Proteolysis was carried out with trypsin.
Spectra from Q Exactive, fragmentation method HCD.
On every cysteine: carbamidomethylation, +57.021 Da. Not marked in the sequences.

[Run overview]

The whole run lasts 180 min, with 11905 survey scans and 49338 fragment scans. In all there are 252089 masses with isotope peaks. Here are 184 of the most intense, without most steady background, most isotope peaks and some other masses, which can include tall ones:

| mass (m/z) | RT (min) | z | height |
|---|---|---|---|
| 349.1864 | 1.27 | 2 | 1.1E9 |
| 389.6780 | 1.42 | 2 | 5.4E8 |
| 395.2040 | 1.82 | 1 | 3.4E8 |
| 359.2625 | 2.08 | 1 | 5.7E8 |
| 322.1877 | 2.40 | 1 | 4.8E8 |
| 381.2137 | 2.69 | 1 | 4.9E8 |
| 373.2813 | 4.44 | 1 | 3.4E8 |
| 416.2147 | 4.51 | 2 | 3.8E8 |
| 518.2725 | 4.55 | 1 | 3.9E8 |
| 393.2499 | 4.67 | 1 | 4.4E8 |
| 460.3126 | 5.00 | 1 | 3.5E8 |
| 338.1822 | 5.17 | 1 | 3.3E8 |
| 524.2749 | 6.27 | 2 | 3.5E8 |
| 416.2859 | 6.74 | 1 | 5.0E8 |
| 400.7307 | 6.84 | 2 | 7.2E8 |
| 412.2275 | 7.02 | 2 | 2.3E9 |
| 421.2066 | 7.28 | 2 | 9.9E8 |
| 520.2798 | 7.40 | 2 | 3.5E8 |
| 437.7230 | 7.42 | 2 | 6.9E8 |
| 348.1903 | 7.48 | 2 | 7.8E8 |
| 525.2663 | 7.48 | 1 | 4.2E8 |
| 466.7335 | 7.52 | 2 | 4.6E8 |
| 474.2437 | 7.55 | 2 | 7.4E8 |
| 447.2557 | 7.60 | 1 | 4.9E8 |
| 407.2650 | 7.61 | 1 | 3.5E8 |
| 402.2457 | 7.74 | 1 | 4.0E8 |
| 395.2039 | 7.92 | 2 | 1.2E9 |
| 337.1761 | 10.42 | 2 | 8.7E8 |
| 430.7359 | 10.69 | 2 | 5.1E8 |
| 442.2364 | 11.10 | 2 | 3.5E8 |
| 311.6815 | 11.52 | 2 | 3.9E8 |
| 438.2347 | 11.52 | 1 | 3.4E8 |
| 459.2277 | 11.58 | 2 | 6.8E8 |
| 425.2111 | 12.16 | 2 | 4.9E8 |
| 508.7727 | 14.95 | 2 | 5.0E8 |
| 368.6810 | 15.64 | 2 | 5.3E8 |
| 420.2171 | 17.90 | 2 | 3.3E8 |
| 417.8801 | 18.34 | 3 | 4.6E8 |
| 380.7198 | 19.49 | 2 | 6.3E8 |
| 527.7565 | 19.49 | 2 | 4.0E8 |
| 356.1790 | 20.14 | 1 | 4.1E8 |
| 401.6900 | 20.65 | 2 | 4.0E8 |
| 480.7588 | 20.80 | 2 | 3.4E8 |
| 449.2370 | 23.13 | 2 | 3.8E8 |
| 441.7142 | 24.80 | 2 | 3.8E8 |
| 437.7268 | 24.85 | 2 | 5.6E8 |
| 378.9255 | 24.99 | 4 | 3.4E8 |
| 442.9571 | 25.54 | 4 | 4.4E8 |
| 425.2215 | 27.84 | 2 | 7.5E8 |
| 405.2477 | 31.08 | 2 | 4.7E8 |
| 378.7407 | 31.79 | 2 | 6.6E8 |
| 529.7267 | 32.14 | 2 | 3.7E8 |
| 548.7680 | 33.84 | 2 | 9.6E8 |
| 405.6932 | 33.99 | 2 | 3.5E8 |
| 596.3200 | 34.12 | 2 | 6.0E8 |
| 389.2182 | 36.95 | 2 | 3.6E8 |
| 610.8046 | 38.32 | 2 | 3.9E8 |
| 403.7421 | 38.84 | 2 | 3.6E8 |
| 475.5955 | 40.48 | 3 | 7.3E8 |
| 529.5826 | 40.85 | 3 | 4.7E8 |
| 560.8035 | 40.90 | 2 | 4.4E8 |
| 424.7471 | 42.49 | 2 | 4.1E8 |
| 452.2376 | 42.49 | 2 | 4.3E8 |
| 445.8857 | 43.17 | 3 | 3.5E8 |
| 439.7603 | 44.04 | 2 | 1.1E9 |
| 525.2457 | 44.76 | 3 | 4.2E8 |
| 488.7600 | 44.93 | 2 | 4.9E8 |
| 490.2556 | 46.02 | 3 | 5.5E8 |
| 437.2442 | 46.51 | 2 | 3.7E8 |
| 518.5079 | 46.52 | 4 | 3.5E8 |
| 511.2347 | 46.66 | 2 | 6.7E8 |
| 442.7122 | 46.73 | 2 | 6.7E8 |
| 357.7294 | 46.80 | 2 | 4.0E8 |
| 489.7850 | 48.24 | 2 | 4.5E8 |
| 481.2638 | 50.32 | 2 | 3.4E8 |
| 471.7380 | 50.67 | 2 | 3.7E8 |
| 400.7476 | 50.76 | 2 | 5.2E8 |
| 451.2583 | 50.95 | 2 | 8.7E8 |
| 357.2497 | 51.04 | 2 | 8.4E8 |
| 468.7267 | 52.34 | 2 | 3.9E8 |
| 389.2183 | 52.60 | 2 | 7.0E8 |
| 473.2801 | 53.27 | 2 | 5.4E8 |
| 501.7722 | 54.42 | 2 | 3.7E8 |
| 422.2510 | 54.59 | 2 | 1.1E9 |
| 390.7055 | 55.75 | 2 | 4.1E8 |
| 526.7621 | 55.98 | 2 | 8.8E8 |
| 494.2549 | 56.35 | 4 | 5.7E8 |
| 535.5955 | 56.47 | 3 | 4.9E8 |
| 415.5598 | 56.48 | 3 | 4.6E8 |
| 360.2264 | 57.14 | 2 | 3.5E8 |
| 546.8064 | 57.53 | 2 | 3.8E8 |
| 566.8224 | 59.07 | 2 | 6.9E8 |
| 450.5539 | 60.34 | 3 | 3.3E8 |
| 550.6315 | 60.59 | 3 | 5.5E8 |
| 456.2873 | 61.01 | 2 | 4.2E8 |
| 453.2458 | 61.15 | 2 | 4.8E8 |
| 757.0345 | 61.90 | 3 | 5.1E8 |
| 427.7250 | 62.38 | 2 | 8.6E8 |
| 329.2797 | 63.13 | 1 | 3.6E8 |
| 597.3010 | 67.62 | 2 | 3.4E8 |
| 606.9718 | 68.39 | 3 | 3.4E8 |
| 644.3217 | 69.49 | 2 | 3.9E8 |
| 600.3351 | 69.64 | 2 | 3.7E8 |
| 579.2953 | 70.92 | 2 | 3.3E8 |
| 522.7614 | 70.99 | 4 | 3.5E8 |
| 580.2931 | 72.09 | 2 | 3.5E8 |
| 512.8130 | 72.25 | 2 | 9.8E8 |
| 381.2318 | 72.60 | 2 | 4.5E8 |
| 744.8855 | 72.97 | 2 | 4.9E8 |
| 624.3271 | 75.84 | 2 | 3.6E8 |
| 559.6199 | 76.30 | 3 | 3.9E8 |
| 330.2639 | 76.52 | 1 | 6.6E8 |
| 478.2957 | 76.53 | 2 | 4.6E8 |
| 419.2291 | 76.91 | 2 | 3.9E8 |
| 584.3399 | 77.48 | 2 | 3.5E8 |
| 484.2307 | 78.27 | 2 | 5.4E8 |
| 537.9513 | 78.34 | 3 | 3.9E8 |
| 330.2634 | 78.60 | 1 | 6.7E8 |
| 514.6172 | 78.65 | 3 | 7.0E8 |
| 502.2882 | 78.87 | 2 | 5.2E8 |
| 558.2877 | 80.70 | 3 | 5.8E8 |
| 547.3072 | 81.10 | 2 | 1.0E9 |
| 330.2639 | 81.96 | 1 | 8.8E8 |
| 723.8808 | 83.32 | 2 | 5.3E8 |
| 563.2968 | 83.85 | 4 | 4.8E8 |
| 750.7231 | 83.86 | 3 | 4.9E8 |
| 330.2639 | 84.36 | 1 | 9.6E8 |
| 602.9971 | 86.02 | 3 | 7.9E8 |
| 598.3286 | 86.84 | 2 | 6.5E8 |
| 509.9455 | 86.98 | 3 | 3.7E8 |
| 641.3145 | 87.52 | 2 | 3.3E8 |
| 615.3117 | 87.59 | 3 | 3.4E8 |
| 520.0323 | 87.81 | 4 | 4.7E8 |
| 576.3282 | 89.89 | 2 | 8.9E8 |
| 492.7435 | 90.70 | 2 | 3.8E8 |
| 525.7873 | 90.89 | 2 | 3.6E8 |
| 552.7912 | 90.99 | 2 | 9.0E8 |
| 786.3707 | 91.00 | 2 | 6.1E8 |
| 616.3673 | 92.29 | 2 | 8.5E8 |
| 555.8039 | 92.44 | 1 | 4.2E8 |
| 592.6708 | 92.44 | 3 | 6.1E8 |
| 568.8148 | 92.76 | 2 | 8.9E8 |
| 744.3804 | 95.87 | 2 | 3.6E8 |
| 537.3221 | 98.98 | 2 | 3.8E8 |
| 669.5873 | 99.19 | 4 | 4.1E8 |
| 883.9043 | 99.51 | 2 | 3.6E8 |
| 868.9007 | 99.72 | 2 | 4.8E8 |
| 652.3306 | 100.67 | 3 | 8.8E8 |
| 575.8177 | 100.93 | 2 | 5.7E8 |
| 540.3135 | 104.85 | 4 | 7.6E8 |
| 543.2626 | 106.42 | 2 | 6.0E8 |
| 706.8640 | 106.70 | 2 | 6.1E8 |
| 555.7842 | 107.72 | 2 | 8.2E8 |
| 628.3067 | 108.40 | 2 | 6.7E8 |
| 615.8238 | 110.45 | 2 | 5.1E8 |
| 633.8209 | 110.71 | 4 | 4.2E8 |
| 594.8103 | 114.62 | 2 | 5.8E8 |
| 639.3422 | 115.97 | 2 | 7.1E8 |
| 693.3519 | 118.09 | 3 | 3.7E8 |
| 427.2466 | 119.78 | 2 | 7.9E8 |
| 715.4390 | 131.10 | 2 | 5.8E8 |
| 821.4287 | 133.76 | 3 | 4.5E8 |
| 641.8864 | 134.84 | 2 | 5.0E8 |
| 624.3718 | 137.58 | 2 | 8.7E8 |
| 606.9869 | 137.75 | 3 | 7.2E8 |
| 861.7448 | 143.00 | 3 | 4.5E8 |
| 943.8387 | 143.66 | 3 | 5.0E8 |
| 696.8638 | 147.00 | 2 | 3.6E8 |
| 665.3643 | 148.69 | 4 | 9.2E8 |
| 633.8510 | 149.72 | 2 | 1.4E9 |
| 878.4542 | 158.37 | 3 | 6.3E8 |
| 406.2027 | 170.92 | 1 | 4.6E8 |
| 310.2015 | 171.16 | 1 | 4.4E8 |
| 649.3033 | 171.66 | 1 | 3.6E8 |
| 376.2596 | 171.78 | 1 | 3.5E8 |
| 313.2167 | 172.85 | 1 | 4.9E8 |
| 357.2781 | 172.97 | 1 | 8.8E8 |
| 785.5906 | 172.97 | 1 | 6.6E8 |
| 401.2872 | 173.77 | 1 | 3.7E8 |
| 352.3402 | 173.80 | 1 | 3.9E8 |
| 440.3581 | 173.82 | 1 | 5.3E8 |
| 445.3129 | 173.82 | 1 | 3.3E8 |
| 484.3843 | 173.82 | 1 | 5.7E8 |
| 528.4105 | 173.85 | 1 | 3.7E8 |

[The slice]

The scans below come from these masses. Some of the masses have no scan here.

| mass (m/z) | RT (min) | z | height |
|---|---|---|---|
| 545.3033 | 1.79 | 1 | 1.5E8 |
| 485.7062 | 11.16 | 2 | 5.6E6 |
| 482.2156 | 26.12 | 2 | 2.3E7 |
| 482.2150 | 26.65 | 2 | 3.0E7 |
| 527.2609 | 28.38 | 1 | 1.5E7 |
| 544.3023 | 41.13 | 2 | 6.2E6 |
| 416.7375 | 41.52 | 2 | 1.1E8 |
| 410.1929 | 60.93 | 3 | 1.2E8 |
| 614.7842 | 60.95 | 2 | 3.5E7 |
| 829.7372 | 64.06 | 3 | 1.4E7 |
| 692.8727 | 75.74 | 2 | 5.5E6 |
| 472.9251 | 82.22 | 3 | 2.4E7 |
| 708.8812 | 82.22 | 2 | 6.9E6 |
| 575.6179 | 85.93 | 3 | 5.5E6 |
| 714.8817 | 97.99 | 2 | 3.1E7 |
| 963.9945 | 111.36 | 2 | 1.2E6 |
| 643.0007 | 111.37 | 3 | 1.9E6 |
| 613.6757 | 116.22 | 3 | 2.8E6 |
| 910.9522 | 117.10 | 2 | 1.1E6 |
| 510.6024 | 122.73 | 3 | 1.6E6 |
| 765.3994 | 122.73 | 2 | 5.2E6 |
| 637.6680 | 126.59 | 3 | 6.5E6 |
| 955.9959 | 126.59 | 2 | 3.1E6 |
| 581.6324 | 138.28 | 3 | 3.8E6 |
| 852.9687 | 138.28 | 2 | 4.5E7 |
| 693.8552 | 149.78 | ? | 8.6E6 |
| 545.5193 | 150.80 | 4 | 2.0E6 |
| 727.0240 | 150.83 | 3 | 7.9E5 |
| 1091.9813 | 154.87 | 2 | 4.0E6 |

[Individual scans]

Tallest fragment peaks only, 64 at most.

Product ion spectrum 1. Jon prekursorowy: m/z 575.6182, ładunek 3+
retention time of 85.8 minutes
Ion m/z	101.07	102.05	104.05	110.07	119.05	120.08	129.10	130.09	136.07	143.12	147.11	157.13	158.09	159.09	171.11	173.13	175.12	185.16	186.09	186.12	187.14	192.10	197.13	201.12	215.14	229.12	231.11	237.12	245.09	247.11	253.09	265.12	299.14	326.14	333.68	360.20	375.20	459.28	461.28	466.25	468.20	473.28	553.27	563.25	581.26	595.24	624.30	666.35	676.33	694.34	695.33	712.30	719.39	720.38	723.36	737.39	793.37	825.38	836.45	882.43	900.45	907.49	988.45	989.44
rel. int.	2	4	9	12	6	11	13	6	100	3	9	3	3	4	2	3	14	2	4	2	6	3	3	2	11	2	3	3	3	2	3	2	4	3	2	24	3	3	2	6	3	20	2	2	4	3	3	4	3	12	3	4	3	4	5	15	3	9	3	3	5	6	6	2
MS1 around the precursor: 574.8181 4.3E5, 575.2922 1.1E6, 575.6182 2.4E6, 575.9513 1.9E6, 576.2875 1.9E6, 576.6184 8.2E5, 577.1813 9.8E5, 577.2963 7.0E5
Putative IDs:
#1 IGTHDGLMYYTLGQR [99%]
Peak annotations: 101.07 = imm Q, 104.05 = imm M, 110.07 = imm H, 136.07 = imm Y, 143.12 = a2, 158.09 = y1-NH3, 171.11 = b2, 175.12 = y1, 186.09 = internal GQ, 187.14 = internal TL-CO, 197.13 = internal TL-H2O, 215.14 = internal TL, 237.12 = internal YT-CO, 247.11 = internal YT-H2O, 253.09 = internal HD, 265.12 = internal YT, 360.20 = y3, 473.28 = y4, 553.27 = a6, 563.25 = b6-H2O, 581.26 = b6, 694.34 = b7, 737.39 = y6, 825.38 = b8, 900.45 = y7, 988.45 = b9

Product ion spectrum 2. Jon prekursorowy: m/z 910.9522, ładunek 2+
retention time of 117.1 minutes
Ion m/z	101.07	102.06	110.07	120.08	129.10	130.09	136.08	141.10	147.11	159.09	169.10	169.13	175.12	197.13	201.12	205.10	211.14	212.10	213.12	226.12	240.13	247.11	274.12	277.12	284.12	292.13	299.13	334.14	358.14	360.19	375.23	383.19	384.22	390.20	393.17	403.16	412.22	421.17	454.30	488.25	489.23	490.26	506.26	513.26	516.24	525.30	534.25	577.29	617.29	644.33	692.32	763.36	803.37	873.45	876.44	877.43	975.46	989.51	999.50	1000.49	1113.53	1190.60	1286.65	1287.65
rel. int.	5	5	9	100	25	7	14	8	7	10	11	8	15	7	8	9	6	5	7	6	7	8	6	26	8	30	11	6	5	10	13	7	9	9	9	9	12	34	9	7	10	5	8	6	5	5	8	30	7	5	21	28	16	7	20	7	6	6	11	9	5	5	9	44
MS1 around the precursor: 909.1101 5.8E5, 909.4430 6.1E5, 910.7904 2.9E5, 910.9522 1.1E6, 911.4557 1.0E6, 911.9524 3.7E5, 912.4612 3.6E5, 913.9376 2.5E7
Putative IDs:
#1 SGFELPANIISN(deam)SDVTR [95%]
Peak annotations: 102.06 = imm E, 120.08 = imm F, 141.10 = internal PA-CO, 169.10 = internal PA, 175.12 = y1, 201.12 = internal IS, 205.10 = internal GF, 211.14 = internal LP, 274.12 = b3-H2O, 277.12 = internal FE, 292.13 = b3, 334.14 = internal GFE, 375.23 = y3, 390.20 = internal FEL, 393.17 = a4, 403.16 = b4-H2O, 421.17 = b4, 490.26 = y4, 506.26 = a5, 516.24 = b5-H2O, 534.25 = b5, 577.29 = y5, 644.33 = y12^2, 692.32 = y6, 1190.60 = y11, 1287.65 = y12

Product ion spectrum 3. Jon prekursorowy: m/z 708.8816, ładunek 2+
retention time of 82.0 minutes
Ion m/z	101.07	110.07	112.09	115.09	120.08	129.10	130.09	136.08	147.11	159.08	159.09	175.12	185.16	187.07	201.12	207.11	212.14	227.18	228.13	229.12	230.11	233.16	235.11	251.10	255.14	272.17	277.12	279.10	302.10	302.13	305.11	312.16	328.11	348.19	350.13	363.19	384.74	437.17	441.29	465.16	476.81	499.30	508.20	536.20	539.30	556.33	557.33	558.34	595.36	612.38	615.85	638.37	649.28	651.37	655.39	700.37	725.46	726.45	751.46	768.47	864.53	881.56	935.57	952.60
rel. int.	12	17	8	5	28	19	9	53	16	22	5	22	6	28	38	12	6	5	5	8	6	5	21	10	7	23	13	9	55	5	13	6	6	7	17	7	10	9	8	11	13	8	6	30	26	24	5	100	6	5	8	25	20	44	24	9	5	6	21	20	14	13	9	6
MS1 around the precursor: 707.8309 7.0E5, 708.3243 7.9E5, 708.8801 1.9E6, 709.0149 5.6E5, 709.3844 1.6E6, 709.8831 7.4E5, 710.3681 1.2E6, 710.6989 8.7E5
Putative IDs:
#1 DADYALLVGARPR [99%]
Peak annotations: 112.09 = imm R-NH3, 136.08 = imm Y, 159.08 = a2, 175.12 = y1, 187.07 = b2, 207.11 = internal YA-CO, 227.18 = internal LL, 228.13 = internal VGA, 235.11 = internal YA, 251.10 = internal DY-CO, 255.14 = y2-NH3, 272.17 = y2, 279.10 = internal DY, 302.10 = b3, 348.19 = internal YAL, 350.13 = internal ADY, 384.74 = y7^2, 437.17 = a4, 441.29 = y8^2, 465.16 = b4, 476.81 = y9^2, 508.20 = a5, 536.20 = b5, 539.30 = y5-NH3, 556.33 = y5, 558.34 = y10^2, 615.85 = y11^2, 638.37 = y6-NH3, 649.28 = b6, 651.37 = y12^2, 655.39 = y6, 700.37 = precursor-NH3^2, 751.46 = y7-NH3, 768.47 = y7, 864.53 = y8-NH3, 881.56 = y8, 935.57 = y9-NH3, 952.60 = y9

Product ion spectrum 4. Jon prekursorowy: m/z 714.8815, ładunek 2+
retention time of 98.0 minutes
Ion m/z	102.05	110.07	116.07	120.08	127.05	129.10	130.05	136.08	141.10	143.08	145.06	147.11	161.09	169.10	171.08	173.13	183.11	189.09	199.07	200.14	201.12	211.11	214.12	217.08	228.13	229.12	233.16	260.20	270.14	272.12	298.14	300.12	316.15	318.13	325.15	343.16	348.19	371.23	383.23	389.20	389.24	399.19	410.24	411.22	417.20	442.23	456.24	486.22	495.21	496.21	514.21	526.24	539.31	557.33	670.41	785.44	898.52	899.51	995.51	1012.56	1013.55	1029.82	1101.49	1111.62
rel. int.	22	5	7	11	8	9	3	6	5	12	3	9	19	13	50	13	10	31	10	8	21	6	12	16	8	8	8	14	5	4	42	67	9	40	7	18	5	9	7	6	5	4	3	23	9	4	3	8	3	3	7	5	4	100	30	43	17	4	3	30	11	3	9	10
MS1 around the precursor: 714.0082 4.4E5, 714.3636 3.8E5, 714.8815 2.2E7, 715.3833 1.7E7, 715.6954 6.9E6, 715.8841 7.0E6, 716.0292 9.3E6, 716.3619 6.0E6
Putative IDs: not identified

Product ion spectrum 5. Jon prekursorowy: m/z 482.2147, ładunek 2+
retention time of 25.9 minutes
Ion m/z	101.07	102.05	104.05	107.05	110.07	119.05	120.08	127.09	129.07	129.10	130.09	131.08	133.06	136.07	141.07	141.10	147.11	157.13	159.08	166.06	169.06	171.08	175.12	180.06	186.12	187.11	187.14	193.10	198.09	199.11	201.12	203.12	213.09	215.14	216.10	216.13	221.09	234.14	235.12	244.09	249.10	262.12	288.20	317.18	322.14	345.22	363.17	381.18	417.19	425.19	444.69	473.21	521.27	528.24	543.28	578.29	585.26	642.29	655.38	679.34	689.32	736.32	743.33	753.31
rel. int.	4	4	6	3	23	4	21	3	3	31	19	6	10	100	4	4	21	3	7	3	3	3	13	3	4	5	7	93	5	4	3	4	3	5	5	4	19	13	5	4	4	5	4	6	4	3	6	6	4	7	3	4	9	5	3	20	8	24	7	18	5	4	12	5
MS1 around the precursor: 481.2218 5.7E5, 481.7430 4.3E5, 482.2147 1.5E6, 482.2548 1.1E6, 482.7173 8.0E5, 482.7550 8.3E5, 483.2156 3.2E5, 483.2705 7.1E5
Putative IDs:
#1 GYTGGFM(ox)SK [99%]
Peak annotations: 104.05 = imm M, 120.08 = imm F, 129.10 = y1-H2O, 130.09 = y1-NH3, 131.08 = internal TG-CO, 136.07 = imm Y, 141.07 = internal TG-H2O, 147.11 = y1, 159.08 = internal TG, 193.10 = a2, 198.09 = internal TGG-H2O, 216.10 = internal TGG, 216.13 = y2-H2O, 221.09 = b2, 234.14 = y2, 262.12 = internal GGF, 317.18 = y3-CH4SO, 322.14 = b3, 363.17 = y3-H2O, 381.18 = y3, 444.69 = y8-H2O^2, 473.21 = precursor-H2O^2, 521.27 = y5-CH4SO, 528.24 = y4, 578.29 = y6-CH4SO, 585.26 = y5, 642.29 = y6, 679.34 = y7-CH4SO, 743.33 = y7, 753.31 = b8-CH4SO

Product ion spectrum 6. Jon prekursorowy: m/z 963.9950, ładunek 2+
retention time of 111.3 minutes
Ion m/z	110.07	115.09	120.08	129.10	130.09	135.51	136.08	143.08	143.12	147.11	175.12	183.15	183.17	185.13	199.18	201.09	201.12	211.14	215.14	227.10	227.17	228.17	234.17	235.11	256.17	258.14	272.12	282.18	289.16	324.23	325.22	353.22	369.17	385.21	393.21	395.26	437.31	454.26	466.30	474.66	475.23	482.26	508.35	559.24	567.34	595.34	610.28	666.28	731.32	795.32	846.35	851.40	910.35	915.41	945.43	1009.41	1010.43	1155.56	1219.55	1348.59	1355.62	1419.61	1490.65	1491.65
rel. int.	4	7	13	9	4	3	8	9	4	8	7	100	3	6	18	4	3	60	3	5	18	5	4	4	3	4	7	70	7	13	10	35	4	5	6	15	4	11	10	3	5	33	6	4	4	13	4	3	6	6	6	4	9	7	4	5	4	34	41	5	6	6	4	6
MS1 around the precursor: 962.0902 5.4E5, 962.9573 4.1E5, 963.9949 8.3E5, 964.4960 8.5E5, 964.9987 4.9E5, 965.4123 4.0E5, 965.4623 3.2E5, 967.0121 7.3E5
Putative IDs:
#1 LLPIAAEPLVDETM(ox)ENR [99%]
Peak annotations: 175.12 = y1, 199.18 = a2, 227.17 = b2, 289.16 = y2, 324.23 = b3, 437.31 = b4, 508.35 = b5, 610.28 = y10^2, 666.28 = y5, 731.32 = y6-CH4SO, 795.32 = y6, 846.35 = y7-CH4SO, 910.35 = y7, 945.43 = y8-CH4SO, 1009.41 = y8, 1155.56 = y10-CH4SO, 1219.55 = y10, 1348.59 = y11, 1419.61 = y12, 1490.65 = y13, 1491.65 = y13+i

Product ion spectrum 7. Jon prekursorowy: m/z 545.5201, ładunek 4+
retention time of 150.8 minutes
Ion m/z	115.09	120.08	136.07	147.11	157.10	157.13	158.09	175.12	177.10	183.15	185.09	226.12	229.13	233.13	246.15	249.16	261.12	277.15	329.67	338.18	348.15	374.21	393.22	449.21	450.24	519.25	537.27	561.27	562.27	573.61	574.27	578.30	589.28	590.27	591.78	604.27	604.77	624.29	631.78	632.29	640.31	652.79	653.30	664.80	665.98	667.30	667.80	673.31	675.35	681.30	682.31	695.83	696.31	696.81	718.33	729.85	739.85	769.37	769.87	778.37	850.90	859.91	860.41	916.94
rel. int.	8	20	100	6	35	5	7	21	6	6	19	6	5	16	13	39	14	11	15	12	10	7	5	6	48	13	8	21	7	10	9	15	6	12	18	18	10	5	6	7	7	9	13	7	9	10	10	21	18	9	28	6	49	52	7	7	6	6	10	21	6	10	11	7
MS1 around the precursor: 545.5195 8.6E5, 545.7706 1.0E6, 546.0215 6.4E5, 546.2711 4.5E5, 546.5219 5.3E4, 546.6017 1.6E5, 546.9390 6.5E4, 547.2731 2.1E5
Putative IDs:
#1 SPYIYPLYGLGELPQGFAR with a potassium ion in place of a proton (+37.956 Da); the site is not settled [90%]
Peak annotations: 120.08 = imm F, 136.07 = imm Y, 157.10 = a2, 158.09 = y1-NH3, 175.12 = y1, 185.09 = b2, 226.12 = internal PQ, 229.13 = y2-NH3, 233.13 = internal PY-CO, 246.15 = y2, 249.16 = internal YI-CO, 261.12 = internal PY, 277.15 = internal YI, 329.67 = y6-NH3^2, 338.18 = y6^2, 348.15 = b3, 374.21 = internal PYI, 393.22 = y3, 450.24 = y4, 537.27 = internal PYIY, 561.27 = y5-NH3, 578.30 = y5, 591.78 = y11^2, 624.29 = b5, 664.80 = y12-NH3^2, 673.31 = y12^2, 675.35 = y6, 729.85 = y13^2, 769.37 = y14-H2O^2, 769.87 = y14-NH3^2, 778.37 = y14^2, 850.90 = y15-H2O^2, 859.91 = y15^2, 860.41 = y15^2+i

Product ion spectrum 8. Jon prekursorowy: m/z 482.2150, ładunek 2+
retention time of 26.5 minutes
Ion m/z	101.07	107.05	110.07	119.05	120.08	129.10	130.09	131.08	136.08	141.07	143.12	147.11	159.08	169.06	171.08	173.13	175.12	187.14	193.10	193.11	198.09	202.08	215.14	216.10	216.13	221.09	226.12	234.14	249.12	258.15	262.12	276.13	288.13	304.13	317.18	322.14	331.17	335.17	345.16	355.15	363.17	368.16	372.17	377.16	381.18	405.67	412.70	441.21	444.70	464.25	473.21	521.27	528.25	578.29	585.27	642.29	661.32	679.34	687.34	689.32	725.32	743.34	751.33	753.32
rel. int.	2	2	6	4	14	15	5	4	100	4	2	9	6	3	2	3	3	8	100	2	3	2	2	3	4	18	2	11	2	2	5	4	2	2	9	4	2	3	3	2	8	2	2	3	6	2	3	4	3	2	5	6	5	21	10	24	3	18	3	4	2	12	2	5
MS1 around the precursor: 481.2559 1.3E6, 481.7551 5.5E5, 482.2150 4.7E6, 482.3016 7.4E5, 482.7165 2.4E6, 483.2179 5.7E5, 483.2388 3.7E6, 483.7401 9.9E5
The same precursor as scan 5. The peaks in common include scan 5's b3, y1, y2, y3, y4, y5, y6 and y7.
Putative IDs:
#1 GYTGGFM(ox)SK [99%]
Peak annotations: 120.08 = imm F, 129.10 = y1-H2O, 130.09 = y1-NH3, 131.08 = internal TG-CO, 136.08 = imm Y, 141.07 = internal TG-H2O, 147.11 = y1, 159.08 = internal TG, 193.10 = a2, 198.09 = internal TGG-H2O, 216.10 = internal TGG, 216.13 = y2-H2O, 221.09 = b2, 234.14 = y2, 262.12 = internal GGF, 304.13 = b3-H2O, 317.18 = y3-CH4SO, 322.14 = b3, 363.17 = y3-H2O, 372.17 = y7^2, 381.18 = y3, 444.70 = y8-H2O^2, 464.25 = y4-CH4SO, 473.21 = precursor-H2O^2, 521.27 = y5-CH4SO, 528.25 = y4, 578.29 = y6-CH4SO, 585.27 = y5, 642.29 = y6, 679.34 = y7-CH4SO, 725.32 = y7-H2O, 743.34 = y7, 753.32 = b8-CH4SO

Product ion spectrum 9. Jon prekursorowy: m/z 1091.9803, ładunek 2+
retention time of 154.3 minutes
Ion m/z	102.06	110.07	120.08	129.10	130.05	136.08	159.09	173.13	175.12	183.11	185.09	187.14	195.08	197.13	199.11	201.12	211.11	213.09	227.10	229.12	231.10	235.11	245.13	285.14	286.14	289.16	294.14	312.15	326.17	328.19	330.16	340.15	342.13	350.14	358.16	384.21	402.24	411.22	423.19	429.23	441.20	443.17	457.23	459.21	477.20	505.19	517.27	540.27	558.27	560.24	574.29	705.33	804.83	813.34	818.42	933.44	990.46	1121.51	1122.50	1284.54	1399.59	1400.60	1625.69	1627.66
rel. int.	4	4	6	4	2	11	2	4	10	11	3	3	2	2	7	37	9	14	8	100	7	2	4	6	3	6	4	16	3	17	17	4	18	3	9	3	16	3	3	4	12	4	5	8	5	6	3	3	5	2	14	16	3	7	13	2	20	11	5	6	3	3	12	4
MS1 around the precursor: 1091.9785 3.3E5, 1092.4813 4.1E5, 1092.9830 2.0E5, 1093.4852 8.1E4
Putative IDs:
#1 VEVETPEDYMGDIMGDLNR [99%]
Peak annotations: 102.06 = imm E, 136.08 = imm Y, 175.12 = y1, 199.11 = internal TP, 201.12 = a2, 211.11 = b2-H2O, 213.09 = internal ET-H2O, 227.10 = internal PE, 229.12 = b2, 231.10 = internal ET, 286.14 = internal GDI, 289.16 = y2, 312.15 = internal VET-H2O, 328.19 = b3, 330.16 = internal VET, 340.15 = internal EVE-H2O, 342.13 = internal PED, 358.16 = internal EVE, 402.24 = y3, 429.23 = a4, 443.17 = internal TPED, 457.23 = b4, 459.21 = internal EVET, 505.19 = internal PEDY, 517.27 = y4, 540.27 = b5-H2O, 558.27 = b5, 574.29 = y5, 705.33 = y6, 804.83 = y14-NH3^2, 813.34 = y14^2, 818.42 = y7, 933.44 = y8, 990.46 = y9, 1121.51 = y10, 1399.59 = y12, 1400.60 = y12+i, 1625.69 = y14

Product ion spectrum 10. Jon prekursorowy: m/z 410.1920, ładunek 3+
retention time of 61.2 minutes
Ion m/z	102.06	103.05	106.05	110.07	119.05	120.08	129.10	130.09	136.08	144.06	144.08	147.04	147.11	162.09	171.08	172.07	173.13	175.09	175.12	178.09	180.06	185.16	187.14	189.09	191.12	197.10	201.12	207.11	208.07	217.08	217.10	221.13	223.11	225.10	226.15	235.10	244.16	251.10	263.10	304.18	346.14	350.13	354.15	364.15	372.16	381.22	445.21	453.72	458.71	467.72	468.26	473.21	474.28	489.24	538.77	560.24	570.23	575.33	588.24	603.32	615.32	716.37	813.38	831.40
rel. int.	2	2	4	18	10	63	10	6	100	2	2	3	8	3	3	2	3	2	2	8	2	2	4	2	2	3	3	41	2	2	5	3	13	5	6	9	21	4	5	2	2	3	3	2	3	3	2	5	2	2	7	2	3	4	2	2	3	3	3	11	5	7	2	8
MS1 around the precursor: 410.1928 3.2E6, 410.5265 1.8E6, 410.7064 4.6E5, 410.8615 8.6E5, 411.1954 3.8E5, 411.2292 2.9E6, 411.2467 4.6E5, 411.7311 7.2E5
Putative IDs:
#1 YSFDTFSHPK [99%]
Peak annotations: 110.07 = imm H, 120.08 = imm F, 129.10 = y1-H2O, 130.09 = y1-NH3, 136.08 = imm Y, 147.11 = y1, 191.12 = y3^2, 197.10 = internal SH-CO, 207.11 = internal SF-CO, 217.10 = internal SF-H2O, 223.11 = a2, 225.10 = internal SH, 226.15 = y2-H2O, 235.10 = internal SF, 244.16 = y2, 251.10 = b2, 263.10 = internal FD, 346.14 = internal FDT-H2O, 350.13 = internal SFD, 354.15 = internal FSH-H2O, 364.15 = internal FDT, 372.16 = internal FSH, 381.22 = y3, 468.26 = y4, 473.21 = internal TFSH, 615.32 = y5, 716.37 = y6, 813.38 = y7-H2O, 831.40 = y7

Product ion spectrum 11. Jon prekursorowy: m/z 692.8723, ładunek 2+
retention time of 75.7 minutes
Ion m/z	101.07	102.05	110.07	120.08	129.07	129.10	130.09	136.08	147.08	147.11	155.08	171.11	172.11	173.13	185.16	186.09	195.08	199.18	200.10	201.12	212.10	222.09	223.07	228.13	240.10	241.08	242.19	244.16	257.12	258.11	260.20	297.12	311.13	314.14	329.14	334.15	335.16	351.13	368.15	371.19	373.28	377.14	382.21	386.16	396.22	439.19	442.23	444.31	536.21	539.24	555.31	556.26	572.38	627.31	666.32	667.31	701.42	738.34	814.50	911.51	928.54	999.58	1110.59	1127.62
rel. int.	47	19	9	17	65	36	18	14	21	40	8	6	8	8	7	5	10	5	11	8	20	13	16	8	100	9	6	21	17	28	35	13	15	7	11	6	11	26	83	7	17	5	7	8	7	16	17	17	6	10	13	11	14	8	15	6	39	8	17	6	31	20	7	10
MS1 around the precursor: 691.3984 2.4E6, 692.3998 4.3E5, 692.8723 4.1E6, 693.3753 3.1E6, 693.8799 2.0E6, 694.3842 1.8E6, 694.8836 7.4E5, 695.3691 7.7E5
Putative IDs:
#1 EQQANIEQAILK [99%]
Peak annotations: 101.07 = imm Q, 102.05 = a1, 129.10 = y1-H2O, 130.09 = y1-NH3, 147.11 = y1, 172.11 = internal QA-CO, 186.09 = internal AN, 200.10 = internal QA, 228.13 = internal NI, 240.10 = b2-H2O, 241.08 = b2-NH3, 242.19 = y2-H2O, 257.12 = internal QQ, 258.11 = b2, 260.20 = y2, 311.13 = internal EQA-H2O, 314.14 = internal QAN, 329.14 = internal EQA, 368.15 = b3-H2O, 371.19 = internal IEQ, 373.28 = y3, 386.16 = b3, 439.19 = b4-H2O, 442.23 = internal IEQA, 444.31 = y4, 572.38 = y5, 666.32 = b6-H2O, 667.31 = b6-NH3, 701.42 = y6, 814.50 = y7, 911.51 = y8-NH3, 928.54 = y8, 999.58 = y9

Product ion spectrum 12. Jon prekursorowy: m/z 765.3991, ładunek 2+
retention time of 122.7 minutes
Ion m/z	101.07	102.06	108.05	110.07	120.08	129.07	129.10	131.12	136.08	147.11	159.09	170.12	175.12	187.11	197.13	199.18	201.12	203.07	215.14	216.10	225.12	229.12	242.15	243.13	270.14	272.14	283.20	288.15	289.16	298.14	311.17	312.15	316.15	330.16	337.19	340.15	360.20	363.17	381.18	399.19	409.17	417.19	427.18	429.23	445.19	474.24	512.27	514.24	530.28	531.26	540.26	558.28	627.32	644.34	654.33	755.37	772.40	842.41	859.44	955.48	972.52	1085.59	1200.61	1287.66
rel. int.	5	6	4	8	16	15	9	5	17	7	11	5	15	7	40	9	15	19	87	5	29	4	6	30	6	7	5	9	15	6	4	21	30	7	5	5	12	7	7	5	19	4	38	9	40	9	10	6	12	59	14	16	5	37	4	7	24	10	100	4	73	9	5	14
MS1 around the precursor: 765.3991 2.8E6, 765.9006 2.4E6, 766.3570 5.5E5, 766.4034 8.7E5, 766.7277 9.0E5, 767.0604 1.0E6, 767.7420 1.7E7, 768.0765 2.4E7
Putative IDs:
#1 EISDILSQLGNANR [99%]
Peak annotations: 101.07 = imm Q, 102.06 = a1, 175.12 = y1, 201.12 = internal IS, 203.07 = internal SD, 215.14 = a2, 216.10 = internal SQ, 225.12 = b2-H2O, 229.12 = internal DI, 242.15 = internal QL, 243.13 = b2, 272.14 = y2-NH3, 289.16 = y2, 298.14 = internal ISD-H2O, 312.15 = b3-H2O, 316.15 = internal ISD, 330.16 = b3, 360.20 = y3, 417.19 = a4, 427.18 = b4-H2O, 429.23 = internal ISDI, 445.19 = b4, 474.24 = y4, 514.24 = y5-NH3, 530.28 = a5, 531.26 = y5, 540.26 = b5-H2O, 558.28 = b5, 627.32 = y6-NH3, 644.34 = y6, 755.37 = y7-NH3, 772.40 = y7, 842.41 = y8-NH3, 859.44 = y8, 955.48 = y9-NH3, 972.52 = y9, 1287.66 = y12

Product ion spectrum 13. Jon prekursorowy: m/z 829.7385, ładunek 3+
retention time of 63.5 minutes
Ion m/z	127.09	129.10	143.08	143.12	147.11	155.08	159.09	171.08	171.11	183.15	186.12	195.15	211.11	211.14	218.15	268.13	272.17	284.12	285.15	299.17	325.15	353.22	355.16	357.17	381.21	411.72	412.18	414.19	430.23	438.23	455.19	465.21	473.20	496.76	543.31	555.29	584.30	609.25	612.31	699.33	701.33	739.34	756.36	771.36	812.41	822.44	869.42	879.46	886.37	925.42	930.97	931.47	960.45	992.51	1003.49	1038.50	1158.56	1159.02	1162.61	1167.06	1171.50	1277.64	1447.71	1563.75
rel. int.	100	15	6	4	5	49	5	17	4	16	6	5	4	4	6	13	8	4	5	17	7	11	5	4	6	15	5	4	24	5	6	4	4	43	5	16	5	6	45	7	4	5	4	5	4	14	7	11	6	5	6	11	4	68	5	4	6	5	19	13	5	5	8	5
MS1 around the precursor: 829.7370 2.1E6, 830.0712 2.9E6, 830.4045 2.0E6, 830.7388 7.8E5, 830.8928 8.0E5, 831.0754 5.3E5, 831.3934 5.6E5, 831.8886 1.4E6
Putative IDs: none found

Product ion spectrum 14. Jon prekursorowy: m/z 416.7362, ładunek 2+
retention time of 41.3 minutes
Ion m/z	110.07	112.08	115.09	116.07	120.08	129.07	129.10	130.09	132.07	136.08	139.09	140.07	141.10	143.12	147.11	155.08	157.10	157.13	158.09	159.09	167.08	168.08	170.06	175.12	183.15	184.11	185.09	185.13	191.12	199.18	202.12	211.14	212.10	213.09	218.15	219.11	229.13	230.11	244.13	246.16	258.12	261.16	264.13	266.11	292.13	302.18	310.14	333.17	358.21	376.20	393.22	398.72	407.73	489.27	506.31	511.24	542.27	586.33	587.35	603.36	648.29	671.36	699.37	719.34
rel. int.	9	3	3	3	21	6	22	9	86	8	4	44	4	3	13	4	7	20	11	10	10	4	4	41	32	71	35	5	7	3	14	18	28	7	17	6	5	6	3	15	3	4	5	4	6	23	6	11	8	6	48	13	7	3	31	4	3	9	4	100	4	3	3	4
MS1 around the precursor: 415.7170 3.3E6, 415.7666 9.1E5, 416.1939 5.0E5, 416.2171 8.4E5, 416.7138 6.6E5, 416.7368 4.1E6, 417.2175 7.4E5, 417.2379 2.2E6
Putative IDs:
#1 QTPLFAR [99%]
Peak annotations: 120.08 = imm F, 158.09 = y1-NH3, 175.12 = y1, 183.15 = internal PL-CO, 191.12 = internal FA-CO, 202.12 = a2, 211.14 = internal PL, 212.10 = b2-H2O, 213.09 = b2-NH3, 219.11 = internal FA, 229.13 = y2-NH3, 230.11 = b2, 246.16 = y2, 261.16 = internal LF, 302.18 = y5^2, 310.14 = b3-NH3, 358.21 = internal PLF, 376.20 = y3-NH3, 393.22 = y3, 407.73 = precursor-H2O^2, 506.31 = y4, 586.33 = y5-NH3, 603.36 = y5

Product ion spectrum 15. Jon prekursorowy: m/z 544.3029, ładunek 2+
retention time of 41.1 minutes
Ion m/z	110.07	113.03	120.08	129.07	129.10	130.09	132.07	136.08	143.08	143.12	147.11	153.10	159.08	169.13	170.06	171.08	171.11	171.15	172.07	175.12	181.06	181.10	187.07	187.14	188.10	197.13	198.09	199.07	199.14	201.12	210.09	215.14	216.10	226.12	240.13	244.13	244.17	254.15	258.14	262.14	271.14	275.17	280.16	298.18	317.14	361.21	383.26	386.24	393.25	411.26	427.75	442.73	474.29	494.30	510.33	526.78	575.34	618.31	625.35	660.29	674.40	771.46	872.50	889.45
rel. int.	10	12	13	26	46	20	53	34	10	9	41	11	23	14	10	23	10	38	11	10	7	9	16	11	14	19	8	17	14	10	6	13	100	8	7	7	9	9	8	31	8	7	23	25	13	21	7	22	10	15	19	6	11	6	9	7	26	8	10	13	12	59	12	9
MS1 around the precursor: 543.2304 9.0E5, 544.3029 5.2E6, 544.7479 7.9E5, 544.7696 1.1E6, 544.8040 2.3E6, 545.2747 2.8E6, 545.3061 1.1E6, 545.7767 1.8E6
Putative IDs:
#1 TNTPVTIVDK [99%]
Peak annotations: 129.10 = y1-H2O, 130.09 = y1-NH3, 147.11 = y1, 188.10 = a2, 198.09 = b2-H2O, 199.07 = b2-NH3, 216.10 = b2, 244.13 = y2-H2O, 262.14 = y2, 280.16 = internal TPV-H2O, 298.18 = internal TPV, 317.14 = b3, 361.21 = y3, 386.24 = y7^2, 411.26 = internal PVTI, 427.75 = y8-H2O^2, 474.29 = y4, 510.33 = internal PVTIV, 575.34 = y5, 625.35 = internal PVTIVD, 674.40 = y6, 771.46 = y7, 872.50 = y8

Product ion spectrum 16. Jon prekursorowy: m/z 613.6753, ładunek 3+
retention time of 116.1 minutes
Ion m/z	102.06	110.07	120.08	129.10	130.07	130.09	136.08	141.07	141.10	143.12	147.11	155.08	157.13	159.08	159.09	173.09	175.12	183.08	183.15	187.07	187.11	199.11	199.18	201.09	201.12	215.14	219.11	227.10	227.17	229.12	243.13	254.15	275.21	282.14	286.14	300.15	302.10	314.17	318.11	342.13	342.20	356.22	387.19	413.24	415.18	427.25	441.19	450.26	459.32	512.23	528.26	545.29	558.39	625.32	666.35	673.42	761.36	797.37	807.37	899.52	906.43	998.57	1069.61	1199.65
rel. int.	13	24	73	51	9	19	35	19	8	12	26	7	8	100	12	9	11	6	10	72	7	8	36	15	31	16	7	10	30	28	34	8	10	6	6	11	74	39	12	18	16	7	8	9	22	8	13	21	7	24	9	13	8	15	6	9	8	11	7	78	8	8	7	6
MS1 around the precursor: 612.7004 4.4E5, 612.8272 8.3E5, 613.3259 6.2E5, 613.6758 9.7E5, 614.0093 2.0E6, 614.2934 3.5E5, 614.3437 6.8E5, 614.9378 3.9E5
Putative IDs:
#1 DADLLIEAVPEDVAIKK [99%]
Peak annotations: 102.06 = imm E, 129.10 = y1-H2O, 130.09 = y1-NH3, 147.11 = y1, 159.08 = a2, 187.07 = b2, 275.21 = y2, 286.14 = internal DVA, 300.15 = internal ADL, 302.10 = b3, 314.17 = internal IEA, 342.13 = internal PED, 342.20 = internal DLL, 356.22 = internal LIE, 387.19 = a4, 413.24 = internal ADLL, 415.18 = b4, 427.25 = internal LIEA, 441.19 = internal VPED, 450.26 = y8^2, 459.32 = y4, 512.23 = internal PEDVA, 528.26 = b5, 558.39 = y5, 625.32 = internal PEDVAI, 673.42 = y6, 899.52 = y8, 998.57 = y9

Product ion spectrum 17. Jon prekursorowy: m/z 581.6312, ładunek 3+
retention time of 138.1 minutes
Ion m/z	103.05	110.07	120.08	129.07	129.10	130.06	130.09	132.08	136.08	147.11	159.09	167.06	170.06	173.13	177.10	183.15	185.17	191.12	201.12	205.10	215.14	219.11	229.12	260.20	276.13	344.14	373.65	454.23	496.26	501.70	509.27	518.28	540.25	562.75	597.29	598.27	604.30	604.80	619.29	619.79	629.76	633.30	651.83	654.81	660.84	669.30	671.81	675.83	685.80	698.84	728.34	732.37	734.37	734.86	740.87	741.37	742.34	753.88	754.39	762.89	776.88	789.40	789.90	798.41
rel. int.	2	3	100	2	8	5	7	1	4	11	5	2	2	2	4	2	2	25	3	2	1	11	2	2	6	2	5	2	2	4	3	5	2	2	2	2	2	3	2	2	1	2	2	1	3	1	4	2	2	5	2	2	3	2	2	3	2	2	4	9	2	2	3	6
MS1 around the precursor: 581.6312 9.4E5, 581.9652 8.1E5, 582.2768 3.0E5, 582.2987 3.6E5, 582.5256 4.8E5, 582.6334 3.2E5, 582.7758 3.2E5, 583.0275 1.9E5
Putative IDs:
#1 FAGFLGDAANPTGILLK with a calcium ion in place of two protons (+37.947 Da) (unlocalised) [40%]
Peak annotations: 120.08 = imm F, 129.07 = internal AG, 129.10 = y1-H2O, 130.09 = y1-NH3, 147.11 = y1, 177.10 = internal GF-CO, 191.12 = a2, 205.10 = internal GF, 219.11 = b2, 260.20 = y2, 276.13 = b3, 518.28 = b5-H2O, 604.30 = y12^2, 651.83 = y13-H2O^2, 660.84 = y13^2, 753.88 = y15-H2O^2, 754.39 = y15-H2O^2+i, 762.89 = y15^2, 789.40 = y16-H2O^2, 789.90 = y16-H2O^2+i, 798.41 = y16^2

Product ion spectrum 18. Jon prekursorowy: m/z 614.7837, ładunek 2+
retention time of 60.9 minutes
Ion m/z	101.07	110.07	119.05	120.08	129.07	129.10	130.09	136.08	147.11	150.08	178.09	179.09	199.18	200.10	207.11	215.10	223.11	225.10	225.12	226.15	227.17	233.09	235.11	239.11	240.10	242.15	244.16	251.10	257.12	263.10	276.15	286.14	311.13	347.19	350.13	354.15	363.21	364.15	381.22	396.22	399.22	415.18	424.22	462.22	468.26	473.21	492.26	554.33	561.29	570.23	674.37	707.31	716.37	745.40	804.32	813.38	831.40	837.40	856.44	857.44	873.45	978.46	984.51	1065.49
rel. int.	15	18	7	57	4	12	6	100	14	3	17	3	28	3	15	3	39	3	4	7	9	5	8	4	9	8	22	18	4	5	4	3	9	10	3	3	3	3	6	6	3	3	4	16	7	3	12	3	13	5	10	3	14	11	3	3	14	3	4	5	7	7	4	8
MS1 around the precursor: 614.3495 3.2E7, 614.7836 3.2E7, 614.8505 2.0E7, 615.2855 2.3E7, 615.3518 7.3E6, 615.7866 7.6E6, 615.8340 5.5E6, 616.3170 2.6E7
Same neutral mass as scan 10, at another charge and at about the same time. Recurring here: scan 10's b2, y1, y2, y3, y4, y6 and y7.
Putative IDs:
#1 YSFDTFSHPK [99%]
Peak annotations: 110.07 = imm H, 120.08 = imm F, 129.10 = y1-H2O, 130.09 = y1-NH3, 136.08 = imm Y, 147.11 = y1, 207.11 = internal SF-CO, 223.11 = a2, 225.10 = internal SH, 226.15 = y2-H2O, 233.09 = b2-H2O, 235.11 = internal SF, 244.16 = y2, 251.10 = b2, 263.10 = internal FD, 350.13 = internal SFD, 363.21 = y3-H2O, 364.15 = internal FDT, 381.22 = y3, 468.26 = y4, 473.21 = internal TFSH, 716.37 = y6, 813.38 = y7-H2O, 831.40 = y7, 978.46 = y8, 1065.49 = y9

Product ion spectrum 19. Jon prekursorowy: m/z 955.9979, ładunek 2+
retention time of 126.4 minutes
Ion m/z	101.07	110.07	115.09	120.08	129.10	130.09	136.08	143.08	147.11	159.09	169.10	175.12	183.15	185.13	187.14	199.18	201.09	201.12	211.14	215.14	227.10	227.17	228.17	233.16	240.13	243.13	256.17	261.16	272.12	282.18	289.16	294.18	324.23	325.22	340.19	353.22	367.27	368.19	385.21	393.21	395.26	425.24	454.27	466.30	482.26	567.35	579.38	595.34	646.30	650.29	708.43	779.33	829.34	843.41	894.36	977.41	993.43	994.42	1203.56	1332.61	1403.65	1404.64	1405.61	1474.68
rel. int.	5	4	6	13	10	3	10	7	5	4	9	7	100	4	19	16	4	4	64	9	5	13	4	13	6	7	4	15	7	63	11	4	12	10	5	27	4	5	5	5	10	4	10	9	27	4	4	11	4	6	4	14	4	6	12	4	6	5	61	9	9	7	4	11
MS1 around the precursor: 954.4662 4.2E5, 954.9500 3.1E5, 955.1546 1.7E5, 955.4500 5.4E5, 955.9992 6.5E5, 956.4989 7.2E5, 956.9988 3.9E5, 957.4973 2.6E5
Against scan 6, the neutral mass is about 15.99 Da lighter. The peaks in common include scan 6's b2, b3, y1 and y2. Shifted by that mass: that scan's y5 to 650.29, y6 to 779.33, y7 to 894.36, y8 to 993.43, y10 to 1203.56.
Putative IDs:
#1 LLPIAAEPLVDETMENR [99%]
Peak annotations: 175.12 = y1, 199.18 = a2, 227.17 = b2, 256.17 = internal IAA, 272.12 = internal AAE, 282.18 = internal PIA, 289.16 = y2, 324.23 = b3, 340.19 = internal EPL, 353.22 = internal PIAA, 385.21 = internal IAAE, 395.26 = internal LPIA, 425.24 = internal PLVD, 482.26 = internal PIAAE, 579.38 = b6, 650.29 = y5, 708.43 = b7, 779.33 = y6, 894.36 = y7, 993.43 = y8, 1203.56 = y10, 1332.61 = y11, 1403.65 = y12, 1474.68 = y13

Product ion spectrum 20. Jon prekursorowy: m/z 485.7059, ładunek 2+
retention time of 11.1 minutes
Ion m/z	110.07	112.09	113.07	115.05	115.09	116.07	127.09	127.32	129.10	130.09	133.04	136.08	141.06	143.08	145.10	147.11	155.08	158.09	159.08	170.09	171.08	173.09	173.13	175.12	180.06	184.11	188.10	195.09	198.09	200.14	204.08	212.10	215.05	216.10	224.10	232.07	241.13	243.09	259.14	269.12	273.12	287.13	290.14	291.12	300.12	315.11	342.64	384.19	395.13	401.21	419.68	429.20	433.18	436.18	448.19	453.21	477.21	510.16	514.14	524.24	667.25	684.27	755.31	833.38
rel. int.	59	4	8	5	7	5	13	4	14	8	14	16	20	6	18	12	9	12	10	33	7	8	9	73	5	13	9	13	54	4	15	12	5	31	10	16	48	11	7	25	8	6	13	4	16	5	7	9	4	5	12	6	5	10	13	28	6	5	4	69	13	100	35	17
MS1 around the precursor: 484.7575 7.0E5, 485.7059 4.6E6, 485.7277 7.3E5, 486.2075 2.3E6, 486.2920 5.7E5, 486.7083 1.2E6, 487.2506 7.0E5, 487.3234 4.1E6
Putative IDs:
#1 GGTACAYDR [99%]
Peak annotations: 112.09 = imm R-NH3, 115.05 = b2, 133.04 = imm C(cam), 136.08 = imm Y, 141.06 = internal GT-H2O, 145.10 = internal TA-CO, 155.08 = internal TA-H2O, 158.09 = y1-NH3, 159.08 = internal GT, 173.09 = internal TA, 175.12 = y1, 188.10 = a3, 198.09 = b3-H2O, 204.08 = internal AC-CO, 216.10 = b3, 232.07 = internal AC, 259.14 = a4, 269.12 = b4-H2O, 273.12 = y2-NH3, 287.13 = b4, 290.14 = y2, 342.64 = y5^2, 395.13 = internal CAY, 419.68 = y7-H2O^2, 436.18 = y3-NH3, 448.19 = y8-H2O^2, 453.21 = y3, 510.16 = internal CAYD, 524.24 = y4, 667.25 = y5-NH3, 684.27 = y5, 755.31 = y6

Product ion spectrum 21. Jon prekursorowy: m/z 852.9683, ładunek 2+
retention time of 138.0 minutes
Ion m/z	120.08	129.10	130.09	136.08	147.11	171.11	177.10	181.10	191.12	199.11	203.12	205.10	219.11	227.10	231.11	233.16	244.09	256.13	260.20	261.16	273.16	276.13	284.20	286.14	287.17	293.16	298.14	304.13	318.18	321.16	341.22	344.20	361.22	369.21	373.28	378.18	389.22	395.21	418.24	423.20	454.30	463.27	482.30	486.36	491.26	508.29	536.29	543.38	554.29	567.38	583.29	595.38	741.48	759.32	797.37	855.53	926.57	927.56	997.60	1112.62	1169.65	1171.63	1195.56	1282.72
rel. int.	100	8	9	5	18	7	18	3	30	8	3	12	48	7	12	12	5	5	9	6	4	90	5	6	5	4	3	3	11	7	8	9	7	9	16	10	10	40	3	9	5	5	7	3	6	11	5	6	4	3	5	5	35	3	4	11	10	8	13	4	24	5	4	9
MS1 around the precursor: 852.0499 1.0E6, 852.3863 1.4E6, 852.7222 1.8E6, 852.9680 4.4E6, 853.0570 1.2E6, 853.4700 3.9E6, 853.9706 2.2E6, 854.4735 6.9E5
Putative IDs:
#1 FAGFLGDAANPTGILLK [99%]
Peak annotations: 120.08 = imm F, 129.10 = y1-H2O, 130.09 = y1-NH3, 147.11 = y1, 171.11 = internal LG, 177.10 = internal GF-CO, 181.10 = internal PT-H2O, 191.12 = a2, 199.11 = internal PT, 205.10 = internal GF, 219.11 = b2, 233.16 = internal FL-CO, 244.09 = internal GDA, 256.13 = internal PTG, 260.20 = y2, 261.16 = internal FL, 276.13 = b3, 284.20 = internal GIL, 286.14 = internal LGD, 318.18 = internal GFL, 369.21 = internal PTGI, 373.28 = y3, 389.22 = internal AGFL, 395.21 = a4, 423.20 = b4, 482.30 = internal PTGIL, 486.36 = y4, 508.29 = a5, 536.29 = b5, 543.38 = y5, 595.38 = internal PTGILL, 741.48 = y7, 855.53 = y8, 926.57 = y9, 997.60 = y10, 1112.62 = y11, 1169.65 = y12

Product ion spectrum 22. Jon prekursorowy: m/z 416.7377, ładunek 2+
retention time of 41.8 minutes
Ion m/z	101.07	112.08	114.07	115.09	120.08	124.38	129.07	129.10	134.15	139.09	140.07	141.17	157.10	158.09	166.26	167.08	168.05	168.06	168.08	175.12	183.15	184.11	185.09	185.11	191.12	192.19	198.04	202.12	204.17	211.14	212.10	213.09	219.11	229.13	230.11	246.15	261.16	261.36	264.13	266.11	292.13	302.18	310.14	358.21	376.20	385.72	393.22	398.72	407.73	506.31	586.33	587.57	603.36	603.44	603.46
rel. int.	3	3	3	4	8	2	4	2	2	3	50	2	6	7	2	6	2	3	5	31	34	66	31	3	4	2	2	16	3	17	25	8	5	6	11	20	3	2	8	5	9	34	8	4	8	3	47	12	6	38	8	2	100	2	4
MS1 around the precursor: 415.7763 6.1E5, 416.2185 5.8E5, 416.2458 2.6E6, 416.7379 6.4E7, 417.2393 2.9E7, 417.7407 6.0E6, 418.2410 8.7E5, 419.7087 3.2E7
The same precursor as scan 14. The peaks in common include that scan's b2, y1, y2, y3, y4, y5 and y5^2.
Putative IDs:
#1 QTPLFAR [99%]
Peak annotations: 101.07 = a1, 120.08 = imm F, 158.09 = y1-NH3, 175.12 = y1, 183.15 = internal PL-CO, 191.12 = internal FA-CO, 202.12 = a2, 211.14 = internal PL, 212.10 = b2-H2O, 213.09 = b2-NH3, 219.11 = internal FA, 229.13 = y2-NH3, 230.11 = b2, 246.15 = y2, 261.16 = internal LF, 302.18 = y5^2, 310.14 = b3-NH3, 358.21 = internal PLF, 376.20 = y3-NH3, 393.22 = y3, 407.73 = precursor-H2O^2, 506.31 = y4, 586.33 = y5-NH3, 603.36 = y5

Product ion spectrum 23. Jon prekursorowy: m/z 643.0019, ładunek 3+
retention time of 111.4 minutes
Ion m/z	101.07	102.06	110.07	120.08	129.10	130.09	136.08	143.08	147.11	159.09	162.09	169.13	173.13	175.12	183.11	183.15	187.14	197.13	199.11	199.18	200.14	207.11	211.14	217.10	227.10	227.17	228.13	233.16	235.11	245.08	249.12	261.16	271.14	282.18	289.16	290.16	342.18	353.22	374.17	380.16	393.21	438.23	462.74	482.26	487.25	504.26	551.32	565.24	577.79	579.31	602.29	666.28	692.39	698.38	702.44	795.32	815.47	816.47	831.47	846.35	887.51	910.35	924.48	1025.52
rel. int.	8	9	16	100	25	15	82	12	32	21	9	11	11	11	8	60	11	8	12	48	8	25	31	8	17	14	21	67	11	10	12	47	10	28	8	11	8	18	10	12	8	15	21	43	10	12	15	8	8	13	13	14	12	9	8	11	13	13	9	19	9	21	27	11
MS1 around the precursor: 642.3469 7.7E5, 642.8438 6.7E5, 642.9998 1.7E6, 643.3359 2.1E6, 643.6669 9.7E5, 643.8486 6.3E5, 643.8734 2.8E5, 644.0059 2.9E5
Same neutral mass as scan 6, in a different charge state and at about the same time. Shared peaks include that scan's b2, y1, y2, y5, y6 and y7.
Putative IDs:
#1 LLPIAAEPLVDETM(ox)ENR [90%]
Peak annotations: 102.06 = imm E, 175.12 = y1, 199.18 = a2, 227.17 = b2, 289.16 = y2, 565.24 = y4, 602.29 = y5-CH4SO, 666.28 = y5, 795.32 = y6, 846.35 = y7-CH4SO, 910.35 = y7

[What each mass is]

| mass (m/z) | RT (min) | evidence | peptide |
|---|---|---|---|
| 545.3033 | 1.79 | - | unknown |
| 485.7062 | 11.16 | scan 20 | GGTACAYDR |
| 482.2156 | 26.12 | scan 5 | GYTGGFM(ox)SK |
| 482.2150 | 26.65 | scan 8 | GYTGGFM(ox)SK |
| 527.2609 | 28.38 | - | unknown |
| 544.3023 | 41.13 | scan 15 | TNTPVTIVDK |
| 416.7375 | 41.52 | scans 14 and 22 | QTPLFAR |
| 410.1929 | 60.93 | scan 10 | YSFDTFSHPK |
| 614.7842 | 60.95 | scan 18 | YSFDTFSHPK |
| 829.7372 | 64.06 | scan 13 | unknown |
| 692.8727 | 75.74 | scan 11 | EQQANIEQAILK |
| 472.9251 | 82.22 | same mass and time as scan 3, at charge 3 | DADYALLVGARPR |
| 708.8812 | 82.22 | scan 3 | DADYALLVGARPR |
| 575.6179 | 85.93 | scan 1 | IGTHDGLMYYTLGQR |
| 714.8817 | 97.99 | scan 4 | unknown |
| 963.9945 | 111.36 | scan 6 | LLPIAAEPLVDETM(ox)ENR |
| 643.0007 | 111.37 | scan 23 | LLPIAAEPLVDETM(ox)ENR |
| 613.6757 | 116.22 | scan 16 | DADLLIEAVPEDVAIKK |
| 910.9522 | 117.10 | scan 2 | SGFELPANIISN(deam)SDVTR |
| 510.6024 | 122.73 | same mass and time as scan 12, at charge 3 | EISDILSQLGNANR |
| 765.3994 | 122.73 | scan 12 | EISDILSQLGNANR |
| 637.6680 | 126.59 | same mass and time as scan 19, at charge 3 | LLPIAAEPLVDETMENR |
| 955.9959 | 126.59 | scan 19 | LLPIAAEPLVDETMENR |
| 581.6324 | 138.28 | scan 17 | FAGFLGDAANPTGILLK plus a calcium ion in place of two protons (+37.947 Da), site not determined (only a guess) |
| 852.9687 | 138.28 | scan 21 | FAGFLGDAANPTGILLK |
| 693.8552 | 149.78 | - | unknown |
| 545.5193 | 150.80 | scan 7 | SPYIYPLYGLGELPQGFAR, carrying a potassium ion in place of a proton (+37.956 Da) at an undetermined site |
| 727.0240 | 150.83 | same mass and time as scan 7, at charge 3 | SPYIYPLYGLGELPQGFAR with a potassium ion in place of a proton (+37.956 Da); the site is not settled |
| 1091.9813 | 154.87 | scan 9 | VEVETPEDYMGDIMGDLNR |